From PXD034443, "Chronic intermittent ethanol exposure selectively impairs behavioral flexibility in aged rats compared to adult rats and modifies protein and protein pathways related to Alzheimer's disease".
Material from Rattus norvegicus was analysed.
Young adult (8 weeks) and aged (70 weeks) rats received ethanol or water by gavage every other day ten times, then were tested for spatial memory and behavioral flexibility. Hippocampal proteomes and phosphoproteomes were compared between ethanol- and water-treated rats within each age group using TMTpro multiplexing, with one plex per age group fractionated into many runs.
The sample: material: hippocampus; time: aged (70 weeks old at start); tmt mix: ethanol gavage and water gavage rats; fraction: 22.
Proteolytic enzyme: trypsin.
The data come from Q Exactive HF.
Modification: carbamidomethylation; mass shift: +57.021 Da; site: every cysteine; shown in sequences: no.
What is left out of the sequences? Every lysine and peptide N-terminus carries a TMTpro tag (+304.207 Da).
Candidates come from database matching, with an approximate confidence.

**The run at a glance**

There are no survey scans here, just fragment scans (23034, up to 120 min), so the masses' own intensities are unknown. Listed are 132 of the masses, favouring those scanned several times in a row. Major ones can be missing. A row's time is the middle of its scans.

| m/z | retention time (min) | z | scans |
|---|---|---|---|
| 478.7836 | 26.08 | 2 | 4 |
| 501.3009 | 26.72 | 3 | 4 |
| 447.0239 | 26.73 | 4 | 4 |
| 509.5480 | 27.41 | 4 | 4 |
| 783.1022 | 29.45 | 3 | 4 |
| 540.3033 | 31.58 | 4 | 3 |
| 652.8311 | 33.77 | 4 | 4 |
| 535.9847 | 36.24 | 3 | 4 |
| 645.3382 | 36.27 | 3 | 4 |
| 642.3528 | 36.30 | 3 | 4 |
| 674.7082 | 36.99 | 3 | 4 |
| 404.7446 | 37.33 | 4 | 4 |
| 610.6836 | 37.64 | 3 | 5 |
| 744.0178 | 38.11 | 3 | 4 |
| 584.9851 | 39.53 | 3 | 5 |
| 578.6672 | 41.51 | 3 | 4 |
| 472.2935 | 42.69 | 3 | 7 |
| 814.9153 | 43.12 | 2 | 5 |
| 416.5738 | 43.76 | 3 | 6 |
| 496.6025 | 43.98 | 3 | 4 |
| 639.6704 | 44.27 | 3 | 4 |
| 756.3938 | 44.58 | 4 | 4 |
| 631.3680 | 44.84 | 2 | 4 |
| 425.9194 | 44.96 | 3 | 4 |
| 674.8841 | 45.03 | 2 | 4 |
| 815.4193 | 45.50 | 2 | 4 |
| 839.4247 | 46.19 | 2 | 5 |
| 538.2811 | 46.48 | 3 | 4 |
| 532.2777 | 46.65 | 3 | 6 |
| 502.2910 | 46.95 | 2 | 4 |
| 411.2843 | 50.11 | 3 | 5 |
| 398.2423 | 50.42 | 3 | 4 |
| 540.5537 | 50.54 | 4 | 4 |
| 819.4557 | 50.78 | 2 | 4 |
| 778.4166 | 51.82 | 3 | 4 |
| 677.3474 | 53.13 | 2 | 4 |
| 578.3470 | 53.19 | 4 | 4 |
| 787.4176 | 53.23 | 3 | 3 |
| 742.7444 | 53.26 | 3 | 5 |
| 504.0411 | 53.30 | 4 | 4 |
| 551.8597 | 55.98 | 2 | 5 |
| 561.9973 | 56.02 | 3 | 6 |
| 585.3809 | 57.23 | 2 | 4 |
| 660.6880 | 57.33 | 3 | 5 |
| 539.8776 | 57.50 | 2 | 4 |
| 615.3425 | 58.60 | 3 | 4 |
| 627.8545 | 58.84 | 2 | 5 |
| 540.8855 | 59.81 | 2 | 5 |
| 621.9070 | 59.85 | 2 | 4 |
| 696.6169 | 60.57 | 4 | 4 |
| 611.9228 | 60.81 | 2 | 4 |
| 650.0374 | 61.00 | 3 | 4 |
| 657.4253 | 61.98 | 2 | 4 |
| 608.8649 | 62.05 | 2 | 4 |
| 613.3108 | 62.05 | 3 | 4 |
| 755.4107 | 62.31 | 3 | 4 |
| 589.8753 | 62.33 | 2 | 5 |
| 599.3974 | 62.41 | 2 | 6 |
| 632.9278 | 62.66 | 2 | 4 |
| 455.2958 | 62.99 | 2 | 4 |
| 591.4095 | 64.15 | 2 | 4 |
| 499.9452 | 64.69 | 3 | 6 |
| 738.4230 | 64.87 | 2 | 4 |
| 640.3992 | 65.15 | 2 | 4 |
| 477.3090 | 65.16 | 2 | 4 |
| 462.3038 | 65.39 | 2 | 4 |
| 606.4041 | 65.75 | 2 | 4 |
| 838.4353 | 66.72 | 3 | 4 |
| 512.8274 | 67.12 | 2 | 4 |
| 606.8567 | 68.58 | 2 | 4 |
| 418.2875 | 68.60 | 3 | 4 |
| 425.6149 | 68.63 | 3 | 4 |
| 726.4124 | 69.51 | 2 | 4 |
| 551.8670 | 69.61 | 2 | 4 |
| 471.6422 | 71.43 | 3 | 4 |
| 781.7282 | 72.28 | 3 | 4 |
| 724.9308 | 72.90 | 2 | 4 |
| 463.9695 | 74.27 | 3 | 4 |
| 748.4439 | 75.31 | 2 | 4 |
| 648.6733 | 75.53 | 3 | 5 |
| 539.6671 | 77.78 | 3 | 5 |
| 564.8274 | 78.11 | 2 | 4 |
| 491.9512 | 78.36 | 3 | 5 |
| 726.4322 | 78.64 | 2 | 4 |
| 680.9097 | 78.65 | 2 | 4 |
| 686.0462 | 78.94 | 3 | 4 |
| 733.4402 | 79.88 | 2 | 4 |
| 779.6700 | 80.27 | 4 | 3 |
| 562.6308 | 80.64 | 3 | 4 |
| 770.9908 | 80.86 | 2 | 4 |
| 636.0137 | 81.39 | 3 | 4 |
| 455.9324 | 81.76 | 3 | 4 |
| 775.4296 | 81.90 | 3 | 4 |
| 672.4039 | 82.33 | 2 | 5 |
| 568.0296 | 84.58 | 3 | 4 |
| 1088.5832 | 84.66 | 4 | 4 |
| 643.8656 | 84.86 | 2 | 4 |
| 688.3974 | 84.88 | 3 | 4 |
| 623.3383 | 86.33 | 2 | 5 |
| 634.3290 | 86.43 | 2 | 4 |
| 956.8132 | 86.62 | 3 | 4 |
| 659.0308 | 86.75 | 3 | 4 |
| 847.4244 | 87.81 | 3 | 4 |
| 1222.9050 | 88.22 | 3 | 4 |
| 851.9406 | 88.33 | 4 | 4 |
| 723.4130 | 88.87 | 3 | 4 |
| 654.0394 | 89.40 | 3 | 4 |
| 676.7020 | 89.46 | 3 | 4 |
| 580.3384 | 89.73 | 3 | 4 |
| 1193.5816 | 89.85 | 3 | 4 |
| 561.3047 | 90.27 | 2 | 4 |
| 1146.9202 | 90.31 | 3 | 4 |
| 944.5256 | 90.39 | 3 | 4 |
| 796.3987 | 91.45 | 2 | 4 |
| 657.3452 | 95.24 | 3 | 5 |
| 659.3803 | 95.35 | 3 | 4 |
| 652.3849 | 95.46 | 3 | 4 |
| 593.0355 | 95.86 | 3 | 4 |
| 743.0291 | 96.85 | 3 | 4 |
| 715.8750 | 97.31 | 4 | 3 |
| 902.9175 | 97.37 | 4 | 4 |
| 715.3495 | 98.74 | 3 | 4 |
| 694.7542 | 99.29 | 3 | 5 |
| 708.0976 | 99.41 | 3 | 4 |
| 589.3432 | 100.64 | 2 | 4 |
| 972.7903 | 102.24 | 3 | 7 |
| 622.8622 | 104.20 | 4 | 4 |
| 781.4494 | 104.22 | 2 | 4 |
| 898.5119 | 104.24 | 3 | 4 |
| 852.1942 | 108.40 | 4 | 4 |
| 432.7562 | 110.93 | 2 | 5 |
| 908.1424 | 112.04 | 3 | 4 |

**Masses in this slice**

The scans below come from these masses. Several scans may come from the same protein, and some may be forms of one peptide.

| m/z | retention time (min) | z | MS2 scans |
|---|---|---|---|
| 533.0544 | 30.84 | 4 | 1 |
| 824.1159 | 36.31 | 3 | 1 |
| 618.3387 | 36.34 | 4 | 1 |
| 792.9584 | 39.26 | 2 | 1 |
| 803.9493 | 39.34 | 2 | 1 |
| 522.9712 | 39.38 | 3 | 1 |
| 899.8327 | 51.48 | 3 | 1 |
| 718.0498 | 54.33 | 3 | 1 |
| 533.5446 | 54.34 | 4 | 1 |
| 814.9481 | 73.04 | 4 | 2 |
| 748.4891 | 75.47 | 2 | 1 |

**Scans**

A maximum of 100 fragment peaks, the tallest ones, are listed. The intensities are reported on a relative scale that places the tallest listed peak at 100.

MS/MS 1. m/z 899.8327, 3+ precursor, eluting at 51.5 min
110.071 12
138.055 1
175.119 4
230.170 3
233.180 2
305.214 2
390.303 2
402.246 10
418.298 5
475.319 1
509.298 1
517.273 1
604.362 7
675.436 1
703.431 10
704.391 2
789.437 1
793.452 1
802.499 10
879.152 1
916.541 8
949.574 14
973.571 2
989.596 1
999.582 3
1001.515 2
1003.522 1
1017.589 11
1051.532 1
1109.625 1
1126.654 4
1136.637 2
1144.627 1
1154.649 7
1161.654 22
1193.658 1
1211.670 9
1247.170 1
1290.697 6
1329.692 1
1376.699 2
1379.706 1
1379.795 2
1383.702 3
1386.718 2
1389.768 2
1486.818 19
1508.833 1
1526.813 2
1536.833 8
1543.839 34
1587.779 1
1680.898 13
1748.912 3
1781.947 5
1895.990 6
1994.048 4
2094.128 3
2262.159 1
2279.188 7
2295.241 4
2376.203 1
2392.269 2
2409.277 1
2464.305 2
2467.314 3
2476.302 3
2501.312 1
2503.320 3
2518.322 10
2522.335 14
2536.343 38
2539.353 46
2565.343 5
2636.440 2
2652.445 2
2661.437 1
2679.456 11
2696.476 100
Assignments: 175.119 y1, 402.246 y3, 517.273 y4, 949.574 y5, 1161.654 y7, 1290.697 y8, 1389.768 y9, 1486.818 y10, 1543.839 y11, 1680.898 y12, 1781.947 y13, 1895.990 y14, 2094.128 y16, 418.298 b1, 475.319 b2, 604.362 b3, 703.431 b4, 802.499 b5, 916.541 b6, 1017.589 b7, 1154.649 b8, 1211.670 b9, 1536.833 b12, 1748.912 b14, 1144.627 y7-NH3, 1526.813 y11-NH3, 2262.159 y18-H2O, 999.582 b7-H2O, 1136.637 b8-H2O, 1193.658 b9-H2O, 2392.269 b17-H2O, 390.303 a1, 675.436 a4, 989.596 a7, 1126.654 a8, 1508.833 a12, 110.071 imm(H), 305.214 intact tag
Best candidate: LGEVVNTHGPVEPDKDNIR, almost certain, 99%

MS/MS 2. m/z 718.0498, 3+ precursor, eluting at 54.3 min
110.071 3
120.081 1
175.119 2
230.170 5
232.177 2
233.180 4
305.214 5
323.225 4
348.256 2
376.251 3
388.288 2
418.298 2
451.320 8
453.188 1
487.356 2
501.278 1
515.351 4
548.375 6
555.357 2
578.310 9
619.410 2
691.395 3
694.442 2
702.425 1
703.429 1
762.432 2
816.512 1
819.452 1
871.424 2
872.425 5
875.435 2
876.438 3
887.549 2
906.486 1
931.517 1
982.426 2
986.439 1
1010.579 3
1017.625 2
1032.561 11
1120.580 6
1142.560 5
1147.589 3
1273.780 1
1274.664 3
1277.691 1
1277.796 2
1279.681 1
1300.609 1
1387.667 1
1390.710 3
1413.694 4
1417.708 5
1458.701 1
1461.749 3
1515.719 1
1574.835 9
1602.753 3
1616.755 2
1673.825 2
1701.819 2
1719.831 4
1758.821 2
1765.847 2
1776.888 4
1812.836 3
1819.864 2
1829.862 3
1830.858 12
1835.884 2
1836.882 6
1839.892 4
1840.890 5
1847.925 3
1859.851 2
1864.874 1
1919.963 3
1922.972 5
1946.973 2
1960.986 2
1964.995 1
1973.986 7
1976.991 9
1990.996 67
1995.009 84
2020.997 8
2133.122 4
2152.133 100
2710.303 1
Assignments: 451.320 y1, 694.442 y4, 1010.579 y8, 1147.589 y9, 1390.710 y12, 1461.749 y13, 1574.835 y14, 1776.888 y16, 376.251 b1, 578.310 b3, 691.395 b4, 762.432 b5, 819.452 b6, 906.486 b7, 1142.560 b9, 1387.667 b12, 1458.701 b13, 1515.719 b14, 1602.753 b15, 1701.819 b16, 619.410 y3-H2O, 348.256 a1, 1673.825 a16, 2152.133 precursor, 305.214 intact tag
Best candidate: ASDLAGSVDTGSAGSVK and a sodium ion in place of a proton (+21.982 Da), position not fixed by the fragments, about even, 40%

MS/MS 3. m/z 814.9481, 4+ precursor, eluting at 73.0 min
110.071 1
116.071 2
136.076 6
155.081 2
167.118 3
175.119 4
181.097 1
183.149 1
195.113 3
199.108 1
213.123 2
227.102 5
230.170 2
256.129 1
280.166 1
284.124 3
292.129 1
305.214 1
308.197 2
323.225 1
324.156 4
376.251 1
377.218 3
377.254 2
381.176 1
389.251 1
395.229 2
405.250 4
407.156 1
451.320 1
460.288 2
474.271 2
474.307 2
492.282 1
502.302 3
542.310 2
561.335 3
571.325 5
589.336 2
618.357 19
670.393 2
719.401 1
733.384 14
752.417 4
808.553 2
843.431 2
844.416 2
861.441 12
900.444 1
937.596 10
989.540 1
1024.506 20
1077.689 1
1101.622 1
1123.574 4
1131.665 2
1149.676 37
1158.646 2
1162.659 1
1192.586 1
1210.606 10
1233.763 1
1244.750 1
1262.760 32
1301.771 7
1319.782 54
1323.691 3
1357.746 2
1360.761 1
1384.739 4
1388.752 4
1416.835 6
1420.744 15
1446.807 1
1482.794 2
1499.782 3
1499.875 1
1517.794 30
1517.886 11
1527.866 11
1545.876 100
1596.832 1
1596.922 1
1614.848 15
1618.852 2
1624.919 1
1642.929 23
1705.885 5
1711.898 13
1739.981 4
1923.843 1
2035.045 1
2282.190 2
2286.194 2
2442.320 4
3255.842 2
Assignments: 175.119 y1, 389.251 y3, 460.288 y4, 561.335 y5, 618.357 y6, 733.384 y7, 861.441 y8, 1024.506 y9, 1123.574 y10, 1210.606 y11, 1323.691 y12, 1420.744 y13, 1517.794 y14, 1614.848 y15, 1711.898 y16, 376.251 b1, 808.553 b2, 937.596 b3, 1149.676 b5, 1262.760 b6, 1319.782 b7, 1416.835 b8, 1545.876 b9, 1642.929 b10, 1739.981 b11, 843.431 y8-H2O, 844.416 y8-NH3, 1192.586 y11-H2O, 1499.782 y14-H2O, 1596.832 y15-H2O, 1131.665 b5-H2O, 1244.750 b6-H2O, 1301.771 b7-H2O, 1527.866 b9-H2O, 1624.919 b10-H2O, 1517.886 a9, 155.081 GP internal, 167.118 PP-CO internal, 195.113 PP internal, 199.108 EP-CO internal, 227.102 EP internal, 284.124 GPE internal, 292.129 YQ internal, 308.197 PPL internal, 324.156 PEP internal, 381.176 GPEP internal, 395.229 PPLS internal, 405.250 PPPL internal, 407.156 YQN[Deamidated] internal, 492.282 PPPLS internal, 502.302 PPPPL internal, 589.336 PPPPLS internal, 136.076 imm(Y), 305.214 intact tag
Best candidate: AKEPDIGPEPPPPLSVYQN[Deamidated]GTATIR, almost certain, 99%

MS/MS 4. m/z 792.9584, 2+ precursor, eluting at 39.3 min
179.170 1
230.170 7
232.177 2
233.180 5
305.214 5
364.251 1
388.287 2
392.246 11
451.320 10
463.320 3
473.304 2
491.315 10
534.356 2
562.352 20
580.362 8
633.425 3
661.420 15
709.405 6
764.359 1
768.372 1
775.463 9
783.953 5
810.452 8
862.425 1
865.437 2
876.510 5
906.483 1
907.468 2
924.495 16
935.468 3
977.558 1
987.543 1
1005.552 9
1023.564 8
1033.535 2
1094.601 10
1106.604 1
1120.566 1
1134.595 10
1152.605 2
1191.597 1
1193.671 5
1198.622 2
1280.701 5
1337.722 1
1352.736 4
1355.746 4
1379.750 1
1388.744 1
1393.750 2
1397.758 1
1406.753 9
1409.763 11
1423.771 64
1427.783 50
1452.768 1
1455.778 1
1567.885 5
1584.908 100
Assignments: 451.320 y1, 580.362 y2, 709.405 y3, 810.452 y4, 924.495 y5, 1023.564 y6, 1094.601 y7, 1193.671 y8, 392.246 b1, 491.315 b2, 562.352 b3, 661.420 b4, 775.463 b5, 876.510 b6, 1005.552 b7, 1134.595 b8, 906.483 y5-H2O, 907.468 y5-NH3, 473.304 b2-H2O, 987.543 b7-H2O, 364.251 a1, 463.320 a2, 534.356 a3, 633.425 a4, 977.558 a7, 1106.604 a8, 783.953 precursor-H2O^2, 1584.908 precursor, 305.214 intact tag
Best candidate: SVAVNTEEK, almost certain, 99%

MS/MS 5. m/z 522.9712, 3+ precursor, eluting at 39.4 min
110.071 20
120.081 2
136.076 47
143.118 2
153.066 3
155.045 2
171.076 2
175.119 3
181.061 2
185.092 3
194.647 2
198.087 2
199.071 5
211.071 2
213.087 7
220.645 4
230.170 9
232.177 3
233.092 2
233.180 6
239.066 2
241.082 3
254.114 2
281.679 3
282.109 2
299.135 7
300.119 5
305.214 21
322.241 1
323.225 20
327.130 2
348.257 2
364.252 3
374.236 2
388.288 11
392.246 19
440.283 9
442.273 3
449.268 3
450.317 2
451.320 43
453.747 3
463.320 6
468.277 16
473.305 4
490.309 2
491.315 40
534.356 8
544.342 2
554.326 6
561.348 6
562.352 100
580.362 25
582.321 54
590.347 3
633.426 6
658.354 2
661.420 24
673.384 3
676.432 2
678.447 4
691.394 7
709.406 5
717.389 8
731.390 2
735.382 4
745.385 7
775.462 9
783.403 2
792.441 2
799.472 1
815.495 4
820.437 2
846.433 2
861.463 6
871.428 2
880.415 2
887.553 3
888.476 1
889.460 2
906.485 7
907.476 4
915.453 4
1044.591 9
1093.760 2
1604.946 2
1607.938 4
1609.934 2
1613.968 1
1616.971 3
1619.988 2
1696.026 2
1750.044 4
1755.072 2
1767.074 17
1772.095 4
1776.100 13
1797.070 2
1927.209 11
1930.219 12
Assignments: no assignments
Best candidate: unknown

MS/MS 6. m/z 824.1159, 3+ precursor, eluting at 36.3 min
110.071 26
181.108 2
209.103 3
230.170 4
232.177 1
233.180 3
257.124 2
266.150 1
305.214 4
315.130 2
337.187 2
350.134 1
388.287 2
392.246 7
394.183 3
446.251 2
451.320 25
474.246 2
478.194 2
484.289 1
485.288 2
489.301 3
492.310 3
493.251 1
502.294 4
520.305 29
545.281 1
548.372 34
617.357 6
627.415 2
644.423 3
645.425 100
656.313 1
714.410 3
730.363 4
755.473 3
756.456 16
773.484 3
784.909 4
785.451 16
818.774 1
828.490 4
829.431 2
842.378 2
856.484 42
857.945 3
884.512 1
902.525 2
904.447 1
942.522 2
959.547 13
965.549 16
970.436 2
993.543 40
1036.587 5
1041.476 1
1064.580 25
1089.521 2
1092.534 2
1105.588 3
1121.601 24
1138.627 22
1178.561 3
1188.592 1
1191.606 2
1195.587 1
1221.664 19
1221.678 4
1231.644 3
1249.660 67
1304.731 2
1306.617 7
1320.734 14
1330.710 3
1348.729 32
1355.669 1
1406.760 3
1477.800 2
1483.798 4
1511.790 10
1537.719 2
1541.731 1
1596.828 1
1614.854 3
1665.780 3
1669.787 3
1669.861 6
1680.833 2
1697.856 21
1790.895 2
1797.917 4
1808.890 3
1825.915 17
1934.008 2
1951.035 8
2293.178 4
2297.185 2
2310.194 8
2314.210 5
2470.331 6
Assignments: 451.320 y1, 548.372 y2, 645.425 y3, 773.484 y4, 902.525 y5, 959.547 y6, 1221.678 y8, 1406.760 y10, 1477.800 y11, 1614.854 y12, 1951.035 y16, 392.246 b1, 520.305 b2, 617.357 b3, 714.410 b4, 785.451 b5, 856.484 b6, 993.543 b7, 1064.580 b8, 1121.601 b9, 1249.660 b10, 1348.729 b11, 1511.790 b12, 784.909 b13^2, 1697.856 b14, 1825.915 b15, 627.415 y3-H2O, 755.473 y4-H2O, 756.456 y4-NH3, 884.512 y5-H2O, 942.522 y6-NH3, 1105.588 y7-NH3, 1934.008 y16-NH3, 502.294 b2-H2O, 1231.644 b10-H2O, 1330.710 b11-H2O, 1680.833 b14-NH3, 1808.890 b15-NH3, 904.447 b15-H2O^2, 492.310 a2, 828.490 a6, 965.549 a7, 1036.587 a8, 1221.664 a10, 1320.734 a11, 1483.798 a12, 1669.861 a14, 1797.917 a15, 2470.331 precursor, 181.108 AH-CO internal, 209.103 AH internal, 257.124 AGQ internal, 266.150 PPA internal, 315.130 GEQ internal, 337.187 PPAA internal, 350.134 YGE internal, 394.183 HAGQ internal, 474.246 PPAAH internal, 478.194 YGEQ internal, 545.281 PPAAHA internal, 110.071 imm(H), 305.214 intact tag
Best candidate: SQPPAAHAGQVYGEQPPK, almost certain, 99%

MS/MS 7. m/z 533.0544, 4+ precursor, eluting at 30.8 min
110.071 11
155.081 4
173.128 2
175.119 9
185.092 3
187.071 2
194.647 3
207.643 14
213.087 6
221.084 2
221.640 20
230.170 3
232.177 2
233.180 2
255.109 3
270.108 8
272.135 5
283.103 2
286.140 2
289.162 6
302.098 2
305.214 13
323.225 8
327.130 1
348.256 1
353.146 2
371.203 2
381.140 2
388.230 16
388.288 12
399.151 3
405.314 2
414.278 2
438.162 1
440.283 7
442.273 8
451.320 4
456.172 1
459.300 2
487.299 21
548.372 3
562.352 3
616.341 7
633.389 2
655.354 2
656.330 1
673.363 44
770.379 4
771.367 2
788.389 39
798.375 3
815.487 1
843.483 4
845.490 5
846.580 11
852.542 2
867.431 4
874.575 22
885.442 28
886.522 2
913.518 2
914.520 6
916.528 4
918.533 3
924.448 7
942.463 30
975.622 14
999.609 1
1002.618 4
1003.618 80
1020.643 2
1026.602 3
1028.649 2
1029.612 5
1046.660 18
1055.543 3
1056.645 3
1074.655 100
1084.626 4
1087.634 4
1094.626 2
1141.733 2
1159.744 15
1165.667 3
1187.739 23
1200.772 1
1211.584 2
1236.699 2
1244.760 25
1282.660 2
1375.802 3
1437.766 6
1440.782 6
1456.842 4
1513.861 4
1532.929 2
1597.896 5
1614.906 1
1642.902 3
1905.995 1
Assignments: 175.119 y1, 289.162 y2, 388.230 y3, 487.299 y4, 616.341 y5, 673.363 y6, 788.389 y7, 885.442 y8, 942.463 y9, 1055.543 y10, 442.273 b1, 221.640 b1^2, 874.575 b2, 1003.618 b3, 1074.655 b4, 1187.739 b5, 1244.760 b6, 1456.842 b8, 1513.861 b9, 1642.902 b10, 272.135 y2-NH3, 371.203 y3-NH3, 655.354 y6-H2O, 656.330 y6-NH3, 770.379 y7-H2O, 771.367 y7-NH3, 867.431 y8-H2O, 924.448 y9-H2O, 1056.645 b4-H2O, 414.278 a1, 846.580 a2, 975.622 a3, 1046.660 a4, 1159.744 a5, 1614.906 a10, 155.081 GP internal, 185.092 PD-CO internal, 187.071 GE internal, 213.087 PD internal, 270.108 GPD internal, 286.140 GEV internal, 302.098 DGE internal, 327.130 GPDG internal, 399.151 PDGE internal, 562.352 KE internal, 633.389 KEA internal, 110.071 imm(H), 305.214 intact tag
Best candidate: HKEAIGPDGEVVNR, almost certain, 99%

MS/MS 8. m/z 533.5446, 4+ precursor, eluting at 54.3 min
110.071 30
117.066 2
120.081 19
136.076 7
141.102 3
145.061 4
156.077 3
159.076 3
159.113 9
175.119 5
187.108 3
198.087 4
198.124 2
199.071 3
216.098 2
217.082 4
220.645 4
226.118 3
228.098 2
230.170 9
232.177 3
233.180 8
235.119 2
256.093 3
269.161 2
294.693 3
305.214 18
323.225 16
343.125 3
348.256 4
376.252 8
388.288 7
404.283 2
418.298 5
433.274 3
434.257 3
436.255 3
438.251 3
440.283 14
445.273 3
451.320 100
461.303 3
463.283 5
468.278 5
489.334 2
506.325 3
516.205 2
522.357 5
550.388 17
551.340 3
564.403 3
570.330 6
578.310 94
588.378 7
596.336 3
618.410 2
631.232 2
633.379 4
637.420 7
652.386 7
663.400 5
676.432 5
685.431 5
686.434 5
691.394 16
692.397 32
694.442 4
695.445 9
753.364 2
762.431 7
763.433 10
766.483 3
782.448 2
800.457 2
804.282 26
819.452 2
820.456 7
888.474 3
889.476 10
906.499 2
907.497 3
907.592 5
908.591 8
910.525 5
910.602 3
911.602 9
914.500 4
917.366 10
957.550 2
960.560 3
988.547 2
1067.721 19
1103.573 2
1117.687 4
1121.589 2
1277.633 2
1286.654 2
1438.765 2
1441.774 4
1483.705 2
Assignments: 451.320 y1, 550.388 y2, 637.420 y3, 694.442 y4, 376.252 b1, 463.283 b2, 578.310 b3, 691.394 b4, 762.431 b5, 819.452 b6, 676.432 y4-H2O, 445.273 b2-H2O, 888.474 b7-H2O, 348.256 a1, 663.400 a4, 198.087 AGS-H2O internal, 216.098 AGS internal, 305.214 intact tag, 692.397 b4+i, 695.445 y4+i, 763.433 b5+i, 820.456 b6+i, 889.476 b7-H2O+i
Best candidate: ASDLAGSVDTGSAGSVK as its M+1 isotope, almost certain, 99%

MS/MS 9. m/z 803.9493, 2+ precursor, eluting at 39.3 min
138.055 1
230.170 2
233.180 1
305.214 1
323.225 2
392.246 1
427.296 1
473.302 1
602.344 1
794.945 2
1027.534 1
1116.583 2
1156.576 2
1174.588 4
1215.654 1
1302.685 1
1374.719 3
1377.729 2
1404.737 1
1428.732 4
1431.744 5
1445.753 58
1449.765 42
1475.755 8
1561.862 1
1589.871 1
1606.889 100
Assignments: 1116.583 y7, 1215.654 y8, 392.246 b1, 1027.534 b7, 1156.576 b8, 473.302 b2-H2O, 794.945 precursor-H2O^2, 1606.889 precursor, 305.214 intact tag
Best candidate: SVAVNTEEK and a sodium ion in place of a proton (+21.982 Da), position not fixed by the fragments, about even, 40%

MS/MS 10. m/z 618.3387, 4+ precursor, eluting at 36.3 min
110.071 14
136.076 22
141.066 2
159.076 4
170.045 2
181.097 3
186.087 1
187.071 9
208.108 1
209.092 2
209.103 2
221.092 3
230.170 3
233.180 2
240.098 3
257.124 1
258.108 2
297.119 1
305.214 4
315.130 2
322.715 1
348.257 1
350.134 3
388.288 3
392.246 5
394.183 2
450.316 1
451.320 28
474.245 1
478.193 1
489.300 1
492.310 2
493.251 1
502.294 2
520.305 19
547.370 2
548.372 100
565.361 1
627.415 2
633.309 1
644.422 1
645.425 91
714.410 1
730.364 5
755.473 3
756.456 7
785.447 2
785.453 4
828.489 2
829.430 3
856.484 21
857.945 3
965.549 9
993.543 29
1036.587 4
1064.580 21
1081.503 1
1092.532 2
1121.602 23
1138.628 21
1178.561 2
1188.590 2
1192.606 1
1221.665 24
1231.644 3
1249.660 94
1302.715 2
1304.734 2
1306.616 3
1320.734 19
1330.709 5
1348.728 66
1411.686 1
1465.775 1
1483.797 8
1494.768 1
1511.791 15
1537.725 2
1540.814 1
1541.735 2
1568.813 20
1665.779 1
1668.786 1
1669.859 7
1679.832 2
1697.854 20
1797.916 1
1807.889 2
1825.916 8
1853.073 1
The same neutral mass as scan 6, in a different charge state and at about the same time. The peaks in common include scan 6's b10, b11, b12, b14, b15, y1, y2 and y3.
Assignments: 451.320 y1, 548.372 y2, 645.425 y3, 392.246 b1, 520.305 b2, 714.410 b4, 785.447 b5, 856.484 b6, 993.543 b7, 1064.580 b8, 1121.602 b9, 1249.660 b10, 1348.728 b11, 1511.791 b12, 1568.813 b13, 1697.854 b14, 1825.916 b15, 627.415 y3-H2O, 755.473 y4-H2O, 756.456 y4-NH3, 502.294 b2-H2O, 1231.644 b10-H2O, 1330.709 b11-H2O, 1494.768 b12-NH3, 1679.832 b14-H2O, 1807.889 b15-H2O, 492.310 a2, 828.489 a6, 965.549 a7, 1036.587 a8, 1221.665 a10, 1320.734 a11, 1483.797 a12, 1540.814 a13, 1669.859 a14, 1797.916 a15, 159.076 GE-CO internal, 186.087 GQ internal, 187.071 GE internal, 209.103 AH internal, 221.092 YG internal, 240.098 EQ-H2O internal, 257.124 AGQ internal, 258.108 EQ internal, 297.119 GEQ-H2O internal, 315.130 GEQ internal, 350.134 YGE internal, 394.183 HAGQ internal, 474.245 PPAAH internal, 478.193 YGEQ internal, 110.071 imm(H), 136.076 imm(Y), 305.214 intact tag
Best candidate: SQPPAAHAGQVYGEQPPK, almost certain, 99%

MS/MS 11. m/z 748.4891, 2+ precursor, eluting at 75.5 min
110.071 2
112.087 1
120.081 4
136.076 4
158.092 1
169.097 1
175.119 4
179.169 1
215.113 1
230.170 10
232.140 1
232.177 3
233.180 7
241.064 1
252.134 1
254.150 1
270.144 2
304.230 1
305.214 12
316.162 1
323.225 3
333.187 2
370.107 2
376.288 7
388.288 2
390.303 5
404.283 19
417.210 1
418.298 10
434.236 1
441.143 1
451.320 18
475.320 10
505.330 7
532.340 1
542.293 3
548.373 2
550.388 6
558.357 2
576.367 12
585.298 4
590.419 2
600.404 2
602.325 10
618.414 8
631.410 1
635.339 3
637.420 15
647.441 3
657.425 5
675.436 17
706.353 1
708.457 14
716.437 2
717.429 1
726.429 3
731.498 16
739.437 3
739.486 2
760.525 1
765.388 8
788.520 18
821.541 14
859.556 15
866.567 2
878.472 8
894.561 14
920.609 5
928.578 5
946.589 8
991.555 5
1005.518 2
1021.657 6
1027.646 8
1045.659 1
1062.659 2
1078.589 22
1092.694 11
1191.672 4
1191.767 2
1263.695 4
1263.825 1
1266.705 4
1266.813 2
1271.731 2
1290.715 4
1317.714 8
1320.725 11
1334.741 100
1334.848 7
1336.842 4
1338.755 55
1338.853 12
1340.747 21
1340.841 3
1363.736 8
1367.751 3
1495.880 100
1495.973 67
Assignments: 451.320 y1, 550.388 y2, 637.420 y3, 708.457 y4, 821.541 y5, 920.609 y6, 1021.657 y7, 1092.694 y8, 404.283 b1, 475.320 b2, 576.367 b3, 675.436 b4, 788.520 b5, 859.556 b6, 946.589 b7, 1045.659 b8, 558.357 b3-H2O, 657.425 b4-H2O, 928.578 b7-H2O, 1027.646 b8-H2O, 376.288 a1, 548.373 a3, 647.441 a4, 760.525 a5, 739.486 precursor-H2O^2, 1495.973 precursor, 305.214 intact tag
Best candidate: VATVLASVK, almost certain, 99%
Probably mixed in: LSILYPATTGR/2 at m/z 748.44, with 175.119 y1, 232.140 y2, 333.187 y3, 434.236 y4, 505.330 b2, 602.325 y6, 618.414 b3, 731.498 b4, 765.388 y7, 878.472 y8, 894.561 b5, 991.555 y9, 1078.589 y10

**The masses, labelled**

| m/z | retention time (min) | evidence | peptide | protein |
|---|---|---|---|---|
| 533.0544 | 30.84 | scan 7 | HKEAIGPDGEVVNR | Caskin1 |
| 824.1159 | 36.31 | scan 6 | SQPPAAHAGQVYGEQPPK | Caskin1 |
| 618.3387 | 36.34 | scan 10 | SQPPAAHAGQVYGEQPPK | Caskin1 |
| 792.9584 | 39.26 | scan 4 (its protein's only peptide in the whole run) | SVAVNTEEK | Sgip1 (rests on one peptide) |
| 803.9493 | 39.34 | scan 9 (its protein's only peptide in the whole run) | SVAVNTEEK + a sodium ion in place of a proton (+21.982 Da) (site open) (only a guess) | Sgip1, if the peptide is right (rests on one peptide) |
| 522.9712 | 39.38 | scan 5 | no label | - |
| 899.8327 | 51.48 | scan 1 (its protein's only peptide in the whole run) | LGEVVNTHGPVEPDKDNIR | Nmt1 (rests on one peptide) |
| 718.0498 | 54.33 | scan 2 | ASDLAGSVDTGSAGSVK with a sodium ion in place of a proton (+21.982 Da) (unlocalised) (only a guess) | Caskin1, if the peptide is right |
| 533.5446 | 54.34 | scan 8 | ASDLAGSVDTGSAGSVK as its M+1 isotope | Caskin1 |
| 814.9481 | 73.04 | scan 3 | AKEPDIGPEPPPPLSVYQN[Deamidated]GTATIR | Caskin1 |
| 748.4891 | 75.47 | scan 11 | VATVLASVK | Caskin1 |

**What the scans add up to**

- Scans 3, 6, 7, 8, 10 and 11: 5 peptides of Caskin-1 (Caskin1, Q8VHK2). These scans cover residues 446-463, 987-1003, 1041-1063 and 1155-1179 of its 1430 residues. Scan 2 may belong here too.